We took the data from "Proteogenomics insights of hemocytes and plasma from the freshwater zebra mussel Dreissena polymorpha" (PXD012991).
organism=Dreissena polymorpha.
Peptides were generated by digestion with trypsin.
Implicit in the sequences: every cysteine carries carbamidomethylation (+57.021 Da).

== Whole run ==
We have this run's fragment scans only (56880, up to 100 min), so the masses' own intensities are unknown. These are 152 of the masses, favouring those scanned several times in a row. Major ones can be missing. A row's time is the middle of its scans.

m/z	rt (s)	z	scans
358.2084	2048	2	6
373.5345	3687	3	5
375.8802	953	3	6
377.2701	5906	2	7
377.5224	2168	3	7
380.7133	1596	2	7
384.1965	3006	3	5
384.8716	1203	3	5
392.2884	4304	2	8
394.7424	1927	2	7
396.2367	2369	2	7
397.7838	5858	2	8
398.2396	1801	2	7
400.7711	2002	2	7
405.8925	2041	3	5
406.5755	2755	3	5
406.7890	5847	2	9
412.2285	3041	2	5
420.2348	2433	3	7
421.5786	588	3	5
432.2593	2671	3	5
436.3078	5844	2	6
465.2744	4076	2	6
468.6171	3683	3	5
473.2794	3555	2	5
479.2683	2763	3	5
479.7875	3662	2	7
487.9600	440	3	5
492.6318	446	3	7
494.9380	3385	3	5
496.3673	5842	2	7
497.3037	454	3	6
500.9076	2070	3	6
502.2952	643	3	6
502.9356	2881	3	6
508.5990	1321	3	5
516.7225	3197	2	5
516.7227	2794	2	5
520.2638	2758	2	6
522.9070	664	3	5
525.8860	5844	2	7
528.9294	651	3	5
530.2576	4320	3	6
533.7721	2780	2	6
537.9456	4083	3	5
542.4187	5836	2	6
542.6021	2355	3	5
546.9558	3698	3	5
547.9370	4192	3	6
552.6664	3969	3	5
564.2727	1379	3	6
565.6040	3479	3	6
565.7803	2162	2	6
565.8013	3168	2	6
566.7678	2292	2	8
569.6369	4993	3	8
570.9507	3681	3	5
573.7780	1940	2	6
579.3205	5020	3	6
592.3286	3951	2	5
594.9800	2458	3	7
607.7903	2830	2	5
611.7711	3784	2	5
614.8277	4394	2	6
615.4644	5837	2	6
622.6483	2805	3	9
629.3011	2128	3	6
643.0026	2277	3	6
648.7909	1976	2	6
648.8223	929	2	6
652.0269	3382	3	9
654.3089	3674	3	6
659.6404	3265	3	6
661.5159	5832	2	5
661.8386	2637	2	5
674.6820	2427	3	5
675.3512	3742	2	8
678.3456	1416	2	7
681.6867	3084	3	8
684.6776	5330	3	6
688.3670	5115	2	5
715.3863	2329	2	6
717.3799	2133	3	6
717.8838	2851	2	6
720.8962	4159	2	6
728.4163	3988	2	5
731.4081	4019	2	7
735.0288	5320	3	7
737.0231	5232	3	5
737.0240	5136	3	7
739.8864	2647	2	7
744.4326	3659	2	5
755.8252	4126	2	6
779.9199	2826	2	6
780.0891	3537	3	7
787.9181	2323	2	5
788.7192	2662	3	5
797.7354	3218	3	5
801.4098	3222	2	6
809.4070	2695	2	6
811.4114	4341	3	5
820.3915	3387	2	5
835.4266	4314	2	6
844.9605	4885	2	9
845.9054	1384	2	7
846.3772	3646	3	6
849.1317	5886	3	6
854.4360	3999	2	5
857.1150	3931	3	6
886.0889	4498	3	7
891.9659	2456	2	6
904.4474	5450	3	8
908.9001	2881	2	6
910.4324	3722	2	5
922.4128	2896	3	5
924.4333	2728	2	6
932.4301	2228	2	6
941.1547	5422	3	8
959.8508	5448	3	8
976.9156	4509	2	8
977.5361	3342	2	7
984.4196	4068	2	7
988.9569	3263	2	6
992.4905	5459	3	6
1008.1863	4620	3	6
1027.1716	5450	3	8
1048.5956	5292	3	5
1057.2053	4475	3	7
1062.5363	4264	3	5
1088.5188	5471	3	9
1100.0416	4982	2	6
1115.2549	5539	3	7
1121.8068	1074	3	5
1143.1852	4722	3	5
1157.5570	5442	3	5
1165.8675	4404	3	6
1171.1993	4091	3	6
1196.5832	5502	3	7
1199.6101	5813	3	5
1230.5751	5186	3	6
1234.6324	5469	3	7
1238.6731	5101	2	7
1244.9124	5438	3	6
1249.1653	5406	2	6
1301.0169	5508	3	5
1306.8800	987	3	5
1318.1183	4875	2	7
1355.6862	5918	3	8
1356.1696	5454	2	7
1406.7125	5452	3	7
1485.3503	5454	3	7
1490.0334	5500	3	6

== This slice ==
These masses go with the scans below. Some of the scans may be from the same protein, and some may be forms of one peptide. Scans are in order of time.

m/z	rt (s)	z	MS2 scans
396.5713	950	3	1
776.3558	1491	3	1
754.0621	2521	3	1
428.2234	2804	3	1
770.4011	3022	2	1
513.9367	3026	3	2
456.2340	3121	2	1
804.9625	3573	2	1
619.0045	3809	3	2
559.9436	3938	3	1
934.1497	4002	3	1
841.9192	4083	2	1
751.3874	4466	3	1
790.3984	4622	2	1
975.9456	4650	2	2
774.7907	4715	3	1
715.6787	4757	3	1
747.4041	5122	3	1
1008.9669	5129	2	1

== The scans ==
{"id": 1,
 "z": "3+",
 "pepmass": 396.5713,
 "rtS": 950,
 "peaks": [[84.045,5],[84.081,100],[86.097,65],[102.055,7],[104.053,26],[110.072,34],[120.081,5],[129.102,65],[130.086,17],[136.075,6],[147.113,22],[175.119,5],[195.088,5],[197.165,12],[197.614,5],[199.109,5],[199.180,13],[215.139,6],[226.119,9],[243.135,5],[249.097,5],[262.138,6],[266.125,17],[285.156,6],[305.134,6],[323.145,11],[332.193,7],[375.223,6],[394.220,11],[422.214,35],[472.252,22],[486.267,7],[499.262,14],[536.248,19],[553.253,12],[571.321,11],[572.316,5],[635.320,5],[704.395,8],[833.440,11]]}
First choice: KIIESNKLDK
Match probability: 0.99
Explained peaks: 84.05 (imm E-H2O) | 84.08 (imm K-NH3) | 86.10 (imm L/I) | 102.06 (imm E) | 129.10 (y1-H2O) | 130.09 (y1-NH3) | 147.11 (y1) | 262.14 (y2) | 375.22 (y3) | 704.40 (y6) | 833.44 (y7)

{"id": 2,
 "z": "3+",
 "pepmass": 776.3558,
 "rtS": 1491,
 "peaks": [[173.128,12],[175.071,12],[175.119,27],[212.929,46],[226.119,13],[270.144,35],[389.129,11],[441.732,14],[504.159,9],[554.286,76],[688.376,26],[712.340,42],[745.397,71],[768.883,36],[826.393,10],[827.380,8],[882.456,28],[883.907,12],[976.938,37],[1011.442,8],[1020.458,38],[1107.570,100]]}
First choice: SSLSGEDDLGGSDPQHGPSSNKR
Match probability: 0.99
Explained peaks: 175.07 (b2) | 175.12 (y1) | 226.12 (int(PQ)) | 270.14 (b3-H2O) | 389.13 (int(SGED)) | 441.73 (y8++) | 554.29 (y10++) | 688.38 (y6) | 712.34 (y14++) | 745.40 (y7) | 768.88 (y15++) | 826.39 (y16++) | 882.46 (y8) | 883.91 (y17++) | 976.94 (y19++) | 1011.44 (y20-H2O++) | 1020.46 (y20++) | 1107.57 (y10)

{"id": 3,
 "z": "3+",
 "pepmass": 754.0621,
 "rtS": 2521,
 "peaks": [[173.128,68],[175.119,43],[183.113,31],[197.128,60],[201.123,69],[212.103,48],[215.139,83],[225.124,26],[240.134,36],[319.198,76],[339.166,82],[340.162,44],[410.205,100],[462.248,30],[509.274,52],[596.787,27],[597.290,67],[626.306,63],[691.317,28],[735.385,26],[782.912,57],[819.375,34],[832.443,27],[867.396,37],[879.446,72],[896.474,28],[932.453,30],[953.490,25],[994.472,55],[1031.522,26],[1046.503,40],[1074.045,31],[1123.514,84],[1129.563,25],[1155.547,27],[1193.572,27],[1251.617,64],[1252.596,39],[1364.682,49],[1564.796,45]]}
First choice: ISGPNQVTVIKEDGSSETVTAK
Match probability: 0.75
Not ruled out: something else - 0.25
Explained peaks: 173.13 (a2) | 183.11 (b2-H2O) | 201.12 (b2) | 212.10 (int(PN)) | 240.13 (b3-H2O) | 319.20 (y3) | 340.16 (int(PNQ)) | 597.29 (b6) | 626.31 (y12++) | 735.39 (y7) | 782.91 (y15++) | 832.44 (y16++) | 879.45 (y9) | 896.47 (b9) | 953.49 (y18++) | 994.47 (y10) | 1074.05 (y21++) | 1123.51 (y11) | 1251.62 (y12) | 1364.68 (y13) | 1564.80 (y15)

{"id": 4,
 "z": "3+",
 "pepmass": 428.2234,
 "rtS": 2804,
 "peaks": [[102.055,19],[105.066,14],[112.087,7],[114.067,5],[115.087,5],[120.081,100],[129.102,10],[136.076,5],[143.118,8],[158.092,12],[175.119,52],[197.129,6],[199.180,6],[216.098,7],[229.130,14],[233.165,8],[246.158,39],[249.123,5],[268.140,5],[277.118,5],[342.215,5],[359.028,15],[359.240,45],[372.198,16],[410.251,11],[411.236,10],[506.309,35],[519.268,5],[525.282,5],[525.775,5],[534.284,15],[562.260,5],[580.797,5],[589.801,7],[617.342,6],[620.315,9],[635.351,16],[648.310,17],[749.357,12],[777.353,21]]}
First choice: SQRFEEFLAR
Match probability: 0.99
Explained peaks: 102.06 (imm E) | 112.09 (imm R-NH3) | 120.08 (imm F) | 158.09 (y1-NH3) | 175.12 (y1) | 216.10 (b2) | 229.13 (y2-NH3) | 246.16 (y2) | 249.12 (int(FE-CO)) | 277.12 (int(FE)) | 342.22 (y3-NH3) | 359.24 (y3) | 372.20 (b3) | 506.31 (y4) | 519.27 (b4) | 525.28 (y8-H2O++) | 525.78 (y8-NH3++) | 534.28 (y8++) | 562.26 (int(RFEE)) | 589.80 (y9-NH3++) | 617.34 (y5-H2O) | 620.32 (a5) | 635.35 (y5) | 648.31 (b5) | 749.36 (a6) | 777.35 (b6)

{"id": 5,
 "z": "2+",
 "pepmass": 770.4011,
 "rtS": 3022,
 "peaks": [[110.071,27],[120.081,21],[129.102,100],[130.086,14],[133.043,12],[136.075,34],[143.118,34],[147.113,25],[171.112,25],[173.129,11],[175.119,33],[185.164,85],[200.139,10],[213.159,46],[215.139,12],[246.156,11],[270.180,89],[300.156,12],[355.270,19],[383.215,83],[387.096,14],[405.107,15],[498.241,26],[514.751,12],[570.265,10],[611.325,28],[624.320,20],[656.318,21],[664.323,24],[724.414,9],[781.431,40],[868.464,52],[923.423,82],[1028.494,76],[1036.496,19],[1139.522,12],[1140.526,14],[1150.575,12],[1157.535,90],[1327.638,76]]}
First choice: VIGIECSGIIDHAR
Match probability: 0.99
Explained peaks: 110.07 (imm H) | 133.04 (imm C(cam)) | 143.12 (int(IG-CO)) | 171.11 (int(IG)) | 175.12 (y1) | 185.16 (a2) | 213.16 (b2) | 246.16 (y2) | 270.18 (b3) | 300.16 (int(GIE)) | 383.22 (y3) | 498.24 (y4) | 514.75 (y9++) | 570.27 (y10-H2O++) | 611.33 (y5) | 664.32 (y12++) | 724.41 (y6) | 781.43 (y7) | 868.46 (y8) | 1028.49 (y9) | 1139.52 (y10-H2O) | 1140.53 (y10-H2O isotope) | 1157.54 (y10) | 1327.64 (y12)

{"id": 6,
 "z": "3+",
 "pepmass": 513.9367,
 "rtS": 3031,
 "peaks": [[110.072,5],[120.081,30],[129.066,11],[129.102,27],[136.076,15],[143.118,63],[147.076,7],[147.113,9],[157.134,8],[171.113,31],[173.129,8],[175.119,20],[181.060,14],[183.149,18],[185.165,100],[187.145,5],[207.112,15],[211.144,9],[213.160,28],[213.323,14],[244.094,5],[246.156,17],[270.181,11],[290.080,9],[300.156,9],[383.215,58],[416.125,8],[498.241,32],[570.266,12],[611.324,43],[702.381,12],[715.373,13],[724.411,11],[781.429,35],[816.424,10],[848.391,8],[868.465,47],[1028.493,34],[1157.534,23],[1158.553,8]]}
Same neutral mass as scan 5, at another charge and at about the same time. The peaks in common include that scan's y3, y4, y5, y6, y7, y8, y9 and y10.
First choice: VIGIECSGIIDHAR
Match probability: 0.99
Explained peaks: 110.07 (imm H) | 143.12 (int(IG-CO)) | 171.11 (int(IG)) | 175.12 (y1) | 185.17 (a2) | 213.16 (b2) | 246.16 (y2) | 270.18 (b3) | 290.08 (int(EC)) | 300.16 (int(GIE)) | 383.22 (y3) | 498.24 (y4) | 570.27 (y10-H2O++) | 611.32 (y5) | 724.41 (y6) | 781.43 (y7) | 868.47 (y8) | 1028.49 (y9) | 1157.53 (y10)

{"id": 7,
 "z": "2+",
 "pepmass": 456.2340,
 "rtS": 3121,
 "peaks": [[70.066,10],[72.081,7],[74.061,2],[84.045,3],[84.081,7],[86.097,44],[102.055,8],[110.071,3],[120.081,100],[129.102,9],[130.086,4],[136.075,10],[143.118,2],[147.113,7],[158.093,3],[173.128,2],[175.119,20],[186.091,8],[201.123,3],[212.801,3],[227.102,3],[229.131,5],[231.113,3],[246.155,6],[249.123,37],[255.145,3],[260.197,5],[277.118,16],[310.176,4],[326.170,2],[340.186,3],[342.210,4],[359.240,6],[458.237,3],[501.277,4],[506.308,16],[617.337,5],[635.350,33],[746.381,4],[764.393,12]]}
Against scan 4, the neutral mass is about 371.19 Da lighter. The peaks in common include that scan's y1, y2, y3, y4 and y5. Shifted by that mass: scan 4's b5 to 277.12 (b2 here).
First choice: FEEFLAR
Match probability: 0.99
Explained peaks: 84.05 (imm E-H2O) | 86.10 (imm L/I) | 102.06 (imm E) | 120.08 (imm F) | 158.09 (y1-NH3) | 175.12 (y1) | 229.13 (y2-NH3) | 246.16 (y2) | 249.12 (a2) | 277.12 (b2) | 342.21 (y3-NH3) | 359.24 (y3) | 506.31 (y4) | 617.34 (y5-H2O) | 635.35 (y5) | 746.38 (y6-H2O) | 764.39 (y6)

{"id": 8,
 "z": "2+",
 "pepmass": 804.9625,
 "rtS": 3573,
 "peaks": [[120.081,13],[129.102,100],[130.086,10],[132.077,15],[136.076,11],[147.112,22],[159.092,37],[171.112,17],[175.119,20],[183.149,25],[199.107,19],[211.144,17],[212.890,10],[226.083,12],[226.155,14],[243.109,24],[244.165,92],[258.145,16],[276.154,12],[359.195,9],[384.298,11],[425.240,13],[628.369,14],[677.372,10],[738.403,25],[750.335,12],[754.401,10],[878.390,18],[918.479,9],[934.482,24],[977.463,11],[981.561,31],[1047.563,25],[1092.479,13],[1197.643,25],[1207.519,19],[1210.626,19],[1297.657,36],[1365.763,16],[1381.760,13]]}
First choice: KVAISEPLVDVVDPK
Match probability: 0.90
Explained peaks: 129.10 (y1-H2O) | 130.09 (y1-NH3) | 147.11 (y1) | 211.14 (b2-NH3) | 226.16 (y2-H2O) | 244.17 (y2) | 359.20 (y3) | 425.24 (int(PLVD)) | 628.37 (b6) | 754.40 (y7-NH3) | 981.56 (y9) | 1197.64 (y11) | 1365.76 (b13) | 1381.76 (y13)
Further peaks fit a co-eluting peptide: NTWDDVQCTGWAR [z=2] - 175.12 (y1) | 750.34 (y6) | 878.39 (y7) | 977.46 (y8) | 1207.52 (y10)

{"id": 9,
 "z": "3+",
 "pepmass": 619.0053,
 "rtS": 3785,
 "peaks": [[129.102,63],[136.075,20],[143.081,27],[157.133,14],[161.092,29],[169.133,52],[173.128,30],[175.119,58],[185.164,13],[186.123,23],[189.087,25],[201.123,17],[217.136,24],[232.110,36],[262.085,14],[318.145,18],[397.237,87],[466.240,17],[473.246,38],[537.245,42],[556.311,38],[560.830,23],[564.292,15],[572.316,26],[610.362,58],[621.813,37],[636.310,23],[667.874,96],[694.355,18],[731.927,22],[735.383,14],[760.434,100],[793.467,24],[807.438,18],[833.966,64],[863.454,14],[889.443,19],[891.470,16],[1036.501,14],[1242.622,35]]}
First choice: STFGKDVVIDLVSYRR
Match probability: 0.99
Explained peaks: 136.08 (imm Y) | 161.09 (a2) | 175.12 (y1) | 186.12 (int(GK)) | 189.09 (b2) | 318.15 (b3-H2O) | 397.24 (y6++) | 556.31 (y14+++) | 560.83 (y9++) | 564.29 (y4-NH3) | 610.36 (y10++) | 667.87 (y11++) | 731.93 (y12++) | 760.43 (y13++) | 793.47 (y6) | 833.97 (y14++) | 891.47 (y7-NH3)

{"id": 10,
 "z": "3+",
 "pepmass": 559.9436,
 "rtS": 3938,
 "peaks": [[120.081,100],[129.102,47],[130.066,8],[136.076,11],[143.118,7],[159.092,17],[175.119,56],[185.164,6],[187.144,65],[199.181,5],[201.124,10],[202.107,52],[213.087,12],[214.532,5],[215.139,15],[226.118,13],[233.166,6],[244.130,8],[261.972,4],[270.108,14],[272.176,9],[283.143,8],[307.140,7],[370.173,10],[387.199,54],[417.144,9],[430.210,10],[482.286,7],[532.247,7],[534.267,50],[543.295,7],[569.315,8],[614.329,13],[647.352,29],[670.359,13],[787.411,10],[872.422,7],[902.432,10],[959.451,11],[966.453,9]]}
First choice: DKWLAPDGM(+15.99)IFPDR via the M+1 peak
Match probability: 0.98
Explained peaks: 120.08 (imm F) | 159.09 (imm W) | 175.12 (y1) | 213.09 (int(PD)) | 226.12 (b2-H2O) | 244.13 (b2) | 270.11 (int(PDG)) | 370.17 (y3-NH3) | 387.20 (y3) | 417.14 (int(PDGM(+15.99))) | 430.21 (b3) | 532.25 (y9++) | 534.27 (y4) | 543.30 (b4) | 614.33 (b5) | 647.35 (y5) | 787.41 (y7-CH4SO) | 902.43 (y8-CH4SO)

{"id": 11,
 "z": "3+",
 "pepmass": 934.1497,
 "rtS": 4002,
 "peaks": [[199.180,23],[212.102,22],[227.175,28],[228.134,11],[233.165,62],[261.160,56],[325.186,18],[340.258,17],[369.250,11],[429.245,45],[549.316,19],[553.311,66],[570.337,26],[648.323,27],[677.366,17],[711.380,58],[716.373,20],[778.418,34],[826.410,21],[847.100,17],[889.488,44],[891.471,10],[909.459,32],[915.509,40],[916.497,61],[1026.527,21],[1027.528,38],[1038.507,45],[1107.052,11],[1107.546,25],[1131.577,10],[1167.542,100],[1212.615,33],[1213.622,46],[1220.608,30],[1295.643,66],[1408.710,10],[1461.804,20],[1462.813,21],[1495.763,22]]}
First choice: LFVGGIKDQSTSASIKEEMTQFGAVR via the M+1 peak
Match probability: 0.90
Explained peaks: 228.13 (int(GGI)) | 233.17 (a2) | 261.16 (b2) | 549.32 (y5) | 648.32 (y11++) | 677.37 (y6) | 778.42 (y7) | 847.10 (y24+++) | 909.46 (y8) | 1038.51 (y9) | 1107.05 (y20++) | 1107.55 (y20++ isotope) | 1167.54 (y10) | 1220.61 (y23++) | 1295.64 (y11) | 1408.71 (y12) | 1495.76 (y13)

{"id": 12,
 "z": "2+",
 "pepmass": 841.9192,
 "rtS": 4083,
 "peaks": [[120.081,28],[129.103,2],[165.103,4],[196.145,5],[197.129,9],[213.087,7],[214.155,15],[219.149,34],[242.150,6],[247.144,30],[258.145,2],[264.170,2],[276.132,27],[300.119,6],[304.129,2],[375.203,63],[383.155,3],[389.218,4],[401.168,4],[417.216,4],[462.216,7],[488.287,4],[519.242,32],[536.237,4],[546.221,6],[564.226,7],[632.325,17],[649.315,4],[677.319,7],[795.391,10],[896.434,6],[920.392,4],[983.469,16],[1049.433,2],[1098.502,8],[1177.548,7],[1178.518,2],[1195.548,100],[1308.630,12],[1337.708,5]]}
First choice: VFQLPDSTYIGGEEK
Match probability: 0.99
Explained peaks: 120.08 (imm F) | 129.10 (y1-H2O) | 213.09 (int(PD)) | 214.16 (int(QL-CO)) | 219.15 (a2) | 242.15 (int(QL)) | 247.14 (b2) | 258.15 (y2-H2O) | 276.13 (int(FQ)) | 300.12 (int(PDS)) | 375.20 (b3) | 389.22 (int(FQL)) | 401.17 (int(PDST)) | 462.22 (y4) | 488.29 (b4) | 519.24 (y5) | 564.23 (int(PDSTY)) | 632.33 (y6) | 677.32 (int(PDSTYI)) | 795.39 (y7) | 896.43 (y8) | 983.47 (y9) | 1098.50 (y10) | 1177.55 (y11-H2O) | 1178.52 (y11-NH3) | 1195.55 (y11) | 1308.63 (y12)

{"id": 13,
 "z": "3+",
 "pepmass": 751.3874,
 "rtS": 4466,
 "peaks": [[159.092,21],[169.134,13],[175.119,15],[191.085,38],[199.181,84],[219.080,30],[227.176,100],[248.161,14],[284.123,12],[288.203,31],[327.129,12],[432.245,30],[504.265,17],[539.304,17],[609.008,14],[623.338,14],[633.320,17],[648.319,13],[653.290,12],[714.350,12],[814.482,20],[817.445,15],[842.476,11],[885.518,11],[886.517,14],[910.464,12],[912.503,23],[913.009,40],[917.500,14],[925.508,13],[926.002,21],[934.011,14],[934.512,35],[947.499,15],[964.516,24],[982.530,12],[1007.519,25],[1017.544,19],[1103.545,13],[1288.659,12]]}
First choice: SMAEFNERPIIFALSNPTSK
Match probability: 0.90
Explained peaks: 159.09 (y3-H2O++) | 191.09 (a2) | 219.08 (b2) | 432.25 (y4) | 539.30 (y10++) | 633.32 (y6) | 817.45 (y8) | 917.50 (y16++) | 947.50 (y9-NH3) | 964.52 (y9) | 1017.54 (y18++) | 1288.66 (b11)

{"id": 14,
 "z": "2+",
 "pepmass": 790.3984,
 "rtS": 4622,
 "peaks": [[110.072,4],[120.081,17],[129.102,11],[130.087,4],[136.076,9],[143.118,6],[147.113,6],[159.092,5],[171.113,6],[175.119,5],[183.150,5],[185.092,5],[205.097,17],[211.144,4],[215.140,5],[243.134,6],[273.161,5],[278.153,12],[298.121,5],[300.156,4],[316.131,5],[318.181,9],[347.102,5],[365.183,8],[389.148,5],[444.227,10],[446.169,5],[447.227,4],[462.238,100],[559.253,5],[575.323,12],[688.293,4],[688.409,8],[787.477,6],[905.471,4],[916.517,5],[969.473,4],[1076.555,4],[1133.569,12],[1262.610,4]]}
First choice: FGLEGCEVLIPSMK
Match probability: 0.99
Explained peaks: 120.08 (imm F) | 129.10 (y1-H2O) | 130.09 (y1-NH3) | 143.12 (int(GL-CO)) | 147.11 (y1) | 171.11 (int(GL)) | 183.15 (int(IP-CO)) | 185.09 (int(PS)) | 205.10 (b2) | 211.14 (int(IP)) | 215.14 (int(LE-CO)) | 243.13 (int(LE)) | 278.15 (y2) | 298.12 (int(PSM-H2O)) | 300.16 (int(GLE)) | 316.13 (int(PSM)) | 318.18 (b3) | 347.10 (int(EGC)) | 365.18 (y3) | 389.15 (int(CEV)) | 444.23 (y4-H2O) | 446.17 (int(GCEV)) | 447.23 (b4) | 462.24 (y4) | 575.32 (y5) | 688.41 (y6) | 787.48 (y7) | 916.52 (y8) | 1076.56 (y9) | 1133.57 (y10) | 1262.61 (y11)

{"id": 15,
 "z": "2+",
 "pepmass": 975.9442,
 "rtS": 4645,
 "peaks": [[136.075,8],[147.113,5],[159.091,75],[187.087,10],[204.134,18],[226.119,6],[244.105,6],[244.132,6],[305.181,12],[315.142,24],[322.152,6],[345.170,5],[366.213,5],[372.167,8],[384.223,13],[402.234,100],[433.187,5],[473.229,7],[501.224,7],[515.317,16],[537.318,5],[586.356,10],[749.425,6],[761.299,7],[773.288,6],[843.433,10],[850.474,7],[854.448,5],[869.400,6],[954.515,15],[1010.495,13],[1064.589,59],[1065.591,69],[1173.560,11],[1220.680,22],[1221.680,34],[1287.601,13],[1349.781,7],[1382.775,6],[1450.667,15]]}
First choice: AGWWYNYCTYALPTGK
Match probability: 0.99
Explained peaks: 136.08 (imm Y) | 147.11 (y1) | 159.09 (imm W) | 204.13 (y2) | 244.11 (int(GW)) | 305.18 (y3) | 315.14 (b3) | 384.22 (y4-H2O) | 402.23 (y4) | 473.23 (a4) | 501.22 (b4) | 515.32 (y5) | 586.36 (y6) | 749.43 (y7) | 761.30 (b6-NH3) | 1010.50 (y9) | 1173.56 (y10) | 1287.60 (y11) | 1450.67 (y12)

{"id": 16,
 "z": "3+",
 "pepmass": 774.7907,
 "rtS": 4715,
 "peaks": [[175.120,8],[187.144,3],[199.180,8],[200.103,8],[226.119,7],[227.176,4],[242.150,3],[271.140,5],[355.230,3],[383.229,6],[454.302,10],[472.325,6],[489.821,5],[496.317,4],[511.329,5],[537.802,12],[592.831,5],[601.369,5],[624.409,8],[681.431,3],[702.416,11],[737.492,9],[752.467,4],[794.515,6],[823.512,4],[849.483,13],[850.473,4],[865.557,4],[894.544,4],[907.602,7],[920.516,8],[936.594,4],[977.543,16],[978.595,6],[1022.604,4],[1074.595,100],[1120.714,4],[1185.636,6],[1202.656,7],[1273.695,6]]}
First choice: LIKPTAIIGAAAQPGAFTEAILR
Match probability: 0.98
Explained peaks: 175.12 (y1) | 199.18 (a2) | 200.10 (int(AQ)) | 226.12 (int(QP)) | 227.18 (b2) | 242.15 (int(IGA)) | 271.14 (int(AAQ)) | 383.23 (int(PTAI)) | 454.30 (b9++) | 472.33 (y4) | 489.82 (b10++) | 496.32 (int(PTAII)) | 537.80 (y10++) | 592.83 (y11-H2O++) | 601.37 (y5) | 624.41 (b6) | 702.42 (y6) | 737.49 (b7) | 849.48 (y7) | 907.60 (b9) | 920.52 (y8) | 977.54 (y9) | 1074.60 (y10) | 1120.71 (b12) | 1185.64 (y11-NH3) | 1202.66 (y11) | 1273.70 (y12)

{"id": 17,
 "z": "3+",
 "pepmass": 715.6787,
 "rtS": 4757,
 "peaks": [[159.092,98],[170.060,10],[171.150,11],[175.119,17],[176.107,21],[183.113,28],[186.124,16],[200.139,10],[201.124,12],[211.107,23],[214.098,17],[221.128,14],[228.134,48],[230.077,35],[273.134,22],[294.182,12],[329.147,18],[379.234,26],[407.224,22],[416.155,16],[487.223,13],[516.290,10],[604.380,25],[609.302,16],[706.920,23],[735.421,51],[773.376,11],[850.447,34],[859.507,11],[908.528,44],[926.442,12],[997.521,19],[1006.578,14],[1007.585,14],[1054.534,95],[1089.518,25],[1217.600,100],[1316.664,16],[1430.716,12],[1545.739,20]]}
First choice: INWWDNVYGFDMSTIRK
Match probability: 0.99
Explained peaks: 159.09 (imm W) | 200.14 (a2) | 211.11 (b2-NH3) | 228.13 (b2) | 230.08 (int(DN)) | 294.18 (y5-NH3++) | 329.15 (int(DNV)) | 416.16 (int(WDN)) | 604.38 (y5) | 609.30 (y10++) | 735.42 (y6) | 773.38 (y13++) | 850.45 (y7) | 997.52 (y8) | 1054.53 (y9) | 1217.60 (y10) | 1316.66 (y11) | 1430.72 (y12) | 1545.74 (y13)

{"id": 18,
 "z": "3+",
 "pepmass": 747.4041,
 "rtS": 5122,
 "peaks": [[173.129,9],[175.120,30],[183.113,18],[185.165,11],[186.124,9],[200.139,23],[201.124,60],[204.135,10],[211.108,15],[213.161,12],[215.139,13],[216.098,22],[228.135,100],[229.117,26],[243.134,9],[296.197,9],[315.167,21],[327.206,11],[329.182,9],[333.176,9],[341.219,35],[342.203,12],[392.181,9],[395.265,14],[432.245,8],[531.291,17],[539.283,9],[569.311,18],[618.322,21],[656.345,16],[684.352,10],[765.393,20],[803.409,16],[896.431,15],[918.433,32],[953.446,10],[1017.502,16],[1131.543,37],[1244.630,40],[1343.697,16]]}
First choice: INLVELSQVLNVDFSHVEGK
Match probability: 0.99
Explained peaks: 173.13 (int(LS-CO)) | 183.11 (int(LS-H2O)) | 185.17 (int(LV-CO)) | 186.12 (y2-H2O) | 200.14 (a2) | 201.12 (int(LS)) | 204.14 (y2) | 211.11 (b2-NH3) | 213.16 (int(LV)) | 215.14 (int(EL-CO)) | 216.10 (int(SQ)) | 228.14 (b2) | 229.12 (int(VE)) | 243.13 (int(EL)) | 315.17 (y3-H2O) | 327.21 (int(NLV)) | 329.18 (int(LSQ)) | 333.18 (y3) | 341.22 (b3) | 342.20 (int(LVE)) | 432.25 (y4) | 569.31 (y5) | 803.41 (y7) | 918.43 (y8) | 1017.50 (y9) | 1131.54 (y10) | 1244.63 (y11) | 1343.70 (y12)

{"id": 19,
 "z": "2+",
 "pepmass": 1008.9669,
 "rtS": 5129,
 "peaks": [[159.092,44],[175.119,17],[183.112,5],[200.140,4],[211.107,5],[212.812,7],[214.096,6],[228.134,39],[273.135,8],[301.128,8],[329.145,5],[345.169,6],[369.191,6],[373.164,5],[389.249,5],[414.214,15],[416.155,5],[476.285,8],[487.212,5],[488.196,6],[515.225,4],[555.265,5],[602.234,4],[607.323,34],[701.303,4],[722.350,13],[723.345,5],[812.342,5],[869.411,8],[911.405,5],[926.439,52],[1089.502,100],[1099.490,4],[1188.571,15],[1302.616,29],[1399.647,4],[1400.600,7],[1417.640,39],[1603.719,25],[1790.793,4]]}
Against scan 17, the neutral mass is about 128.10 Da lighter. Shared peaks include scan 17's b2. Moved by the same mass: that scan's y5 to 476.29 (y4 here), y6 to 607.32 (y5 here), y7 to 722.35 (y6 here), y8 to 869.41 (y7 here), y9 to 926.44 (y8 here).
First choice: INWWDNVYGFDMSTIR
Match probability: 0.99
Explained peaks: 159.09 (imm W) | 175.12 (y1) | 200.14 (a2) | 211.11 (b2-NH3) | 228.13 (b2) | 273.14 (int(NW-CO)) | 301.13 (int(NW)) | 329.15 (int(DNV)) | 345.17 (int(WW-CO)) | 373.16 (int(WW)) | 389.25 (y3) | 414.21 (b3) | 416.16 (int(WDN)) | 476.29 (y4) | 487.21 (int(NWW)) | 488.20 (int(WWD)) | 515.23 (int(WDNV)) | 602.23 (int(NWWD)) | 607.32 (y5) | 722.35 (y6) | 812.34 (b6-NH3) | 869.41 (y7) | 911.41 (b7-NH3) | 926.44 (y8) | 1089.50 (y9) | 1188.57 (y10) | 1302.62 (y11) | 1417.64 (y12) | 1603.72 (y13)

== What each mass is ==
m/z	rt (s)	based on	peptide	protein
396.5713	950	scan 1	KIIESNKLDK	type I protein arginine methyltransferase (A0A9D4MKI6)
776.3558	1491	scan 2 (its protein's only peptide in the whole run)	SSLSGEDDLGGSDPQHGPSSNKR	Rab-GAP TBC domain-containing protein (A0A9D4HA60) (rests on one peptide)
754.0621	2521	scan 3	ISGPNQVTVIKEDGSSETVTAK (uncertain)	-
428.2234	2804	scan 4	SQRFEEFLAR	oxoglutarate dehydrogenase (succinyl-transferring) (A0A9D4LPE3)
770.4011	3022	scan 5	VIGIECSGIIDHAR	type I protein arginine methyltransferase (A0A9D4MKI6)
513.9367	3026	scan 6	VIGIECSGIIDHAR	type I protein arginine methyltransferase (A0A9D4MKI6)
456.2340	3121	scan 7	FEEFLAR	oxoglutarate dehydrogenase (succinyl-transferring) (A0A9D4LPE3)
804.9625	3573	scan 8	KVAISEPLVDVVDPK	type I protein arginine methyltransferase (A0A9D4MKI6)
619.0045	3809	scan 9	STFGKDVVIDLVSYRR	oxoglutarate dehydrogenase (succinyl-transferring) (A0A9D4LPE3)
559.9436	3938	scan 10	DKWLAPDGM(+15.99)IFPDR via the M+1 peak	type I protein arginine methyltransferase (A0A9D4MKI6)
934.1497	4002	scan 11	LFVGGIKDQSTSASIKEEMTQFGAVR via the M+1 peak	-
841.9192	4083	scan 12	VFQLPDSTYIGGEEK	oxoglutarate dehydrogenase (succinyl-transferring) (A0A9D4LPE3)
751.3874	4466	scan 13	SMAEFNERPIIFALSNPTSK	Malic enzyme (A0A9D4CI71)
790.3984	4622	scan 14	FGLEGCEVLIPSMK	oxoglutarate dehydrogenase (succinyl-transferring) (A0A9D4LPE3)
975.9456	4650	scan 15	AGWWYNYCTYALPTGK	Fibrinogen C-terminal domain-containing protein (A0A9D4H6P2)
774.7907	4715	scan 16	LIKPTAIIGAAAQPGAFTEAILR	Malic enzyme (A0A9D4CI71)
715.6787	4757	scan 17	INWWDNVYGFDMSTIRK	type I protein arginine methyltransferase (A0A9D4MKI6)
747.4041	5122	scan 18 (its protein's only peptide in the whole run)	INLVELSQVLNVDFSHVEGK	E3 UFM1-protein ligase 1-like N-terminal domain-containing protein (A0A9D4CKD1) (rests on one peptide)
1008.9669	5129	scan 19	INWWDNVYGFDMSTIR	type I protein arginine methyltransferase (A0A9D4MKI6)

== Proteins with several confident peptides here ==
- Scans 1, 5, 6, 8, 10, 17 and 19: 6 peptides of type I protein arginine methyltransferase (DPMN_001207, A0A9D4MKI6). These scans cover residues 91-114, 161-174 and 192-222 of its 272 residues.
- Scans 4, 7, 9, 12 and 14: 5 peptides of oxoglutarate dehydrogenase (succinyl-transferring) (DPMN_024570, A0A9D4LPE3). These scans cover residues 42-56, 118-127, 135-148 and 352-367 of its 420 residues.
- Scans 13 and 16: 2 peptides of Malic enzyme (DPMN_050770, A0A9D4CI71). These scans cover residues 410-452 of its 604 residues.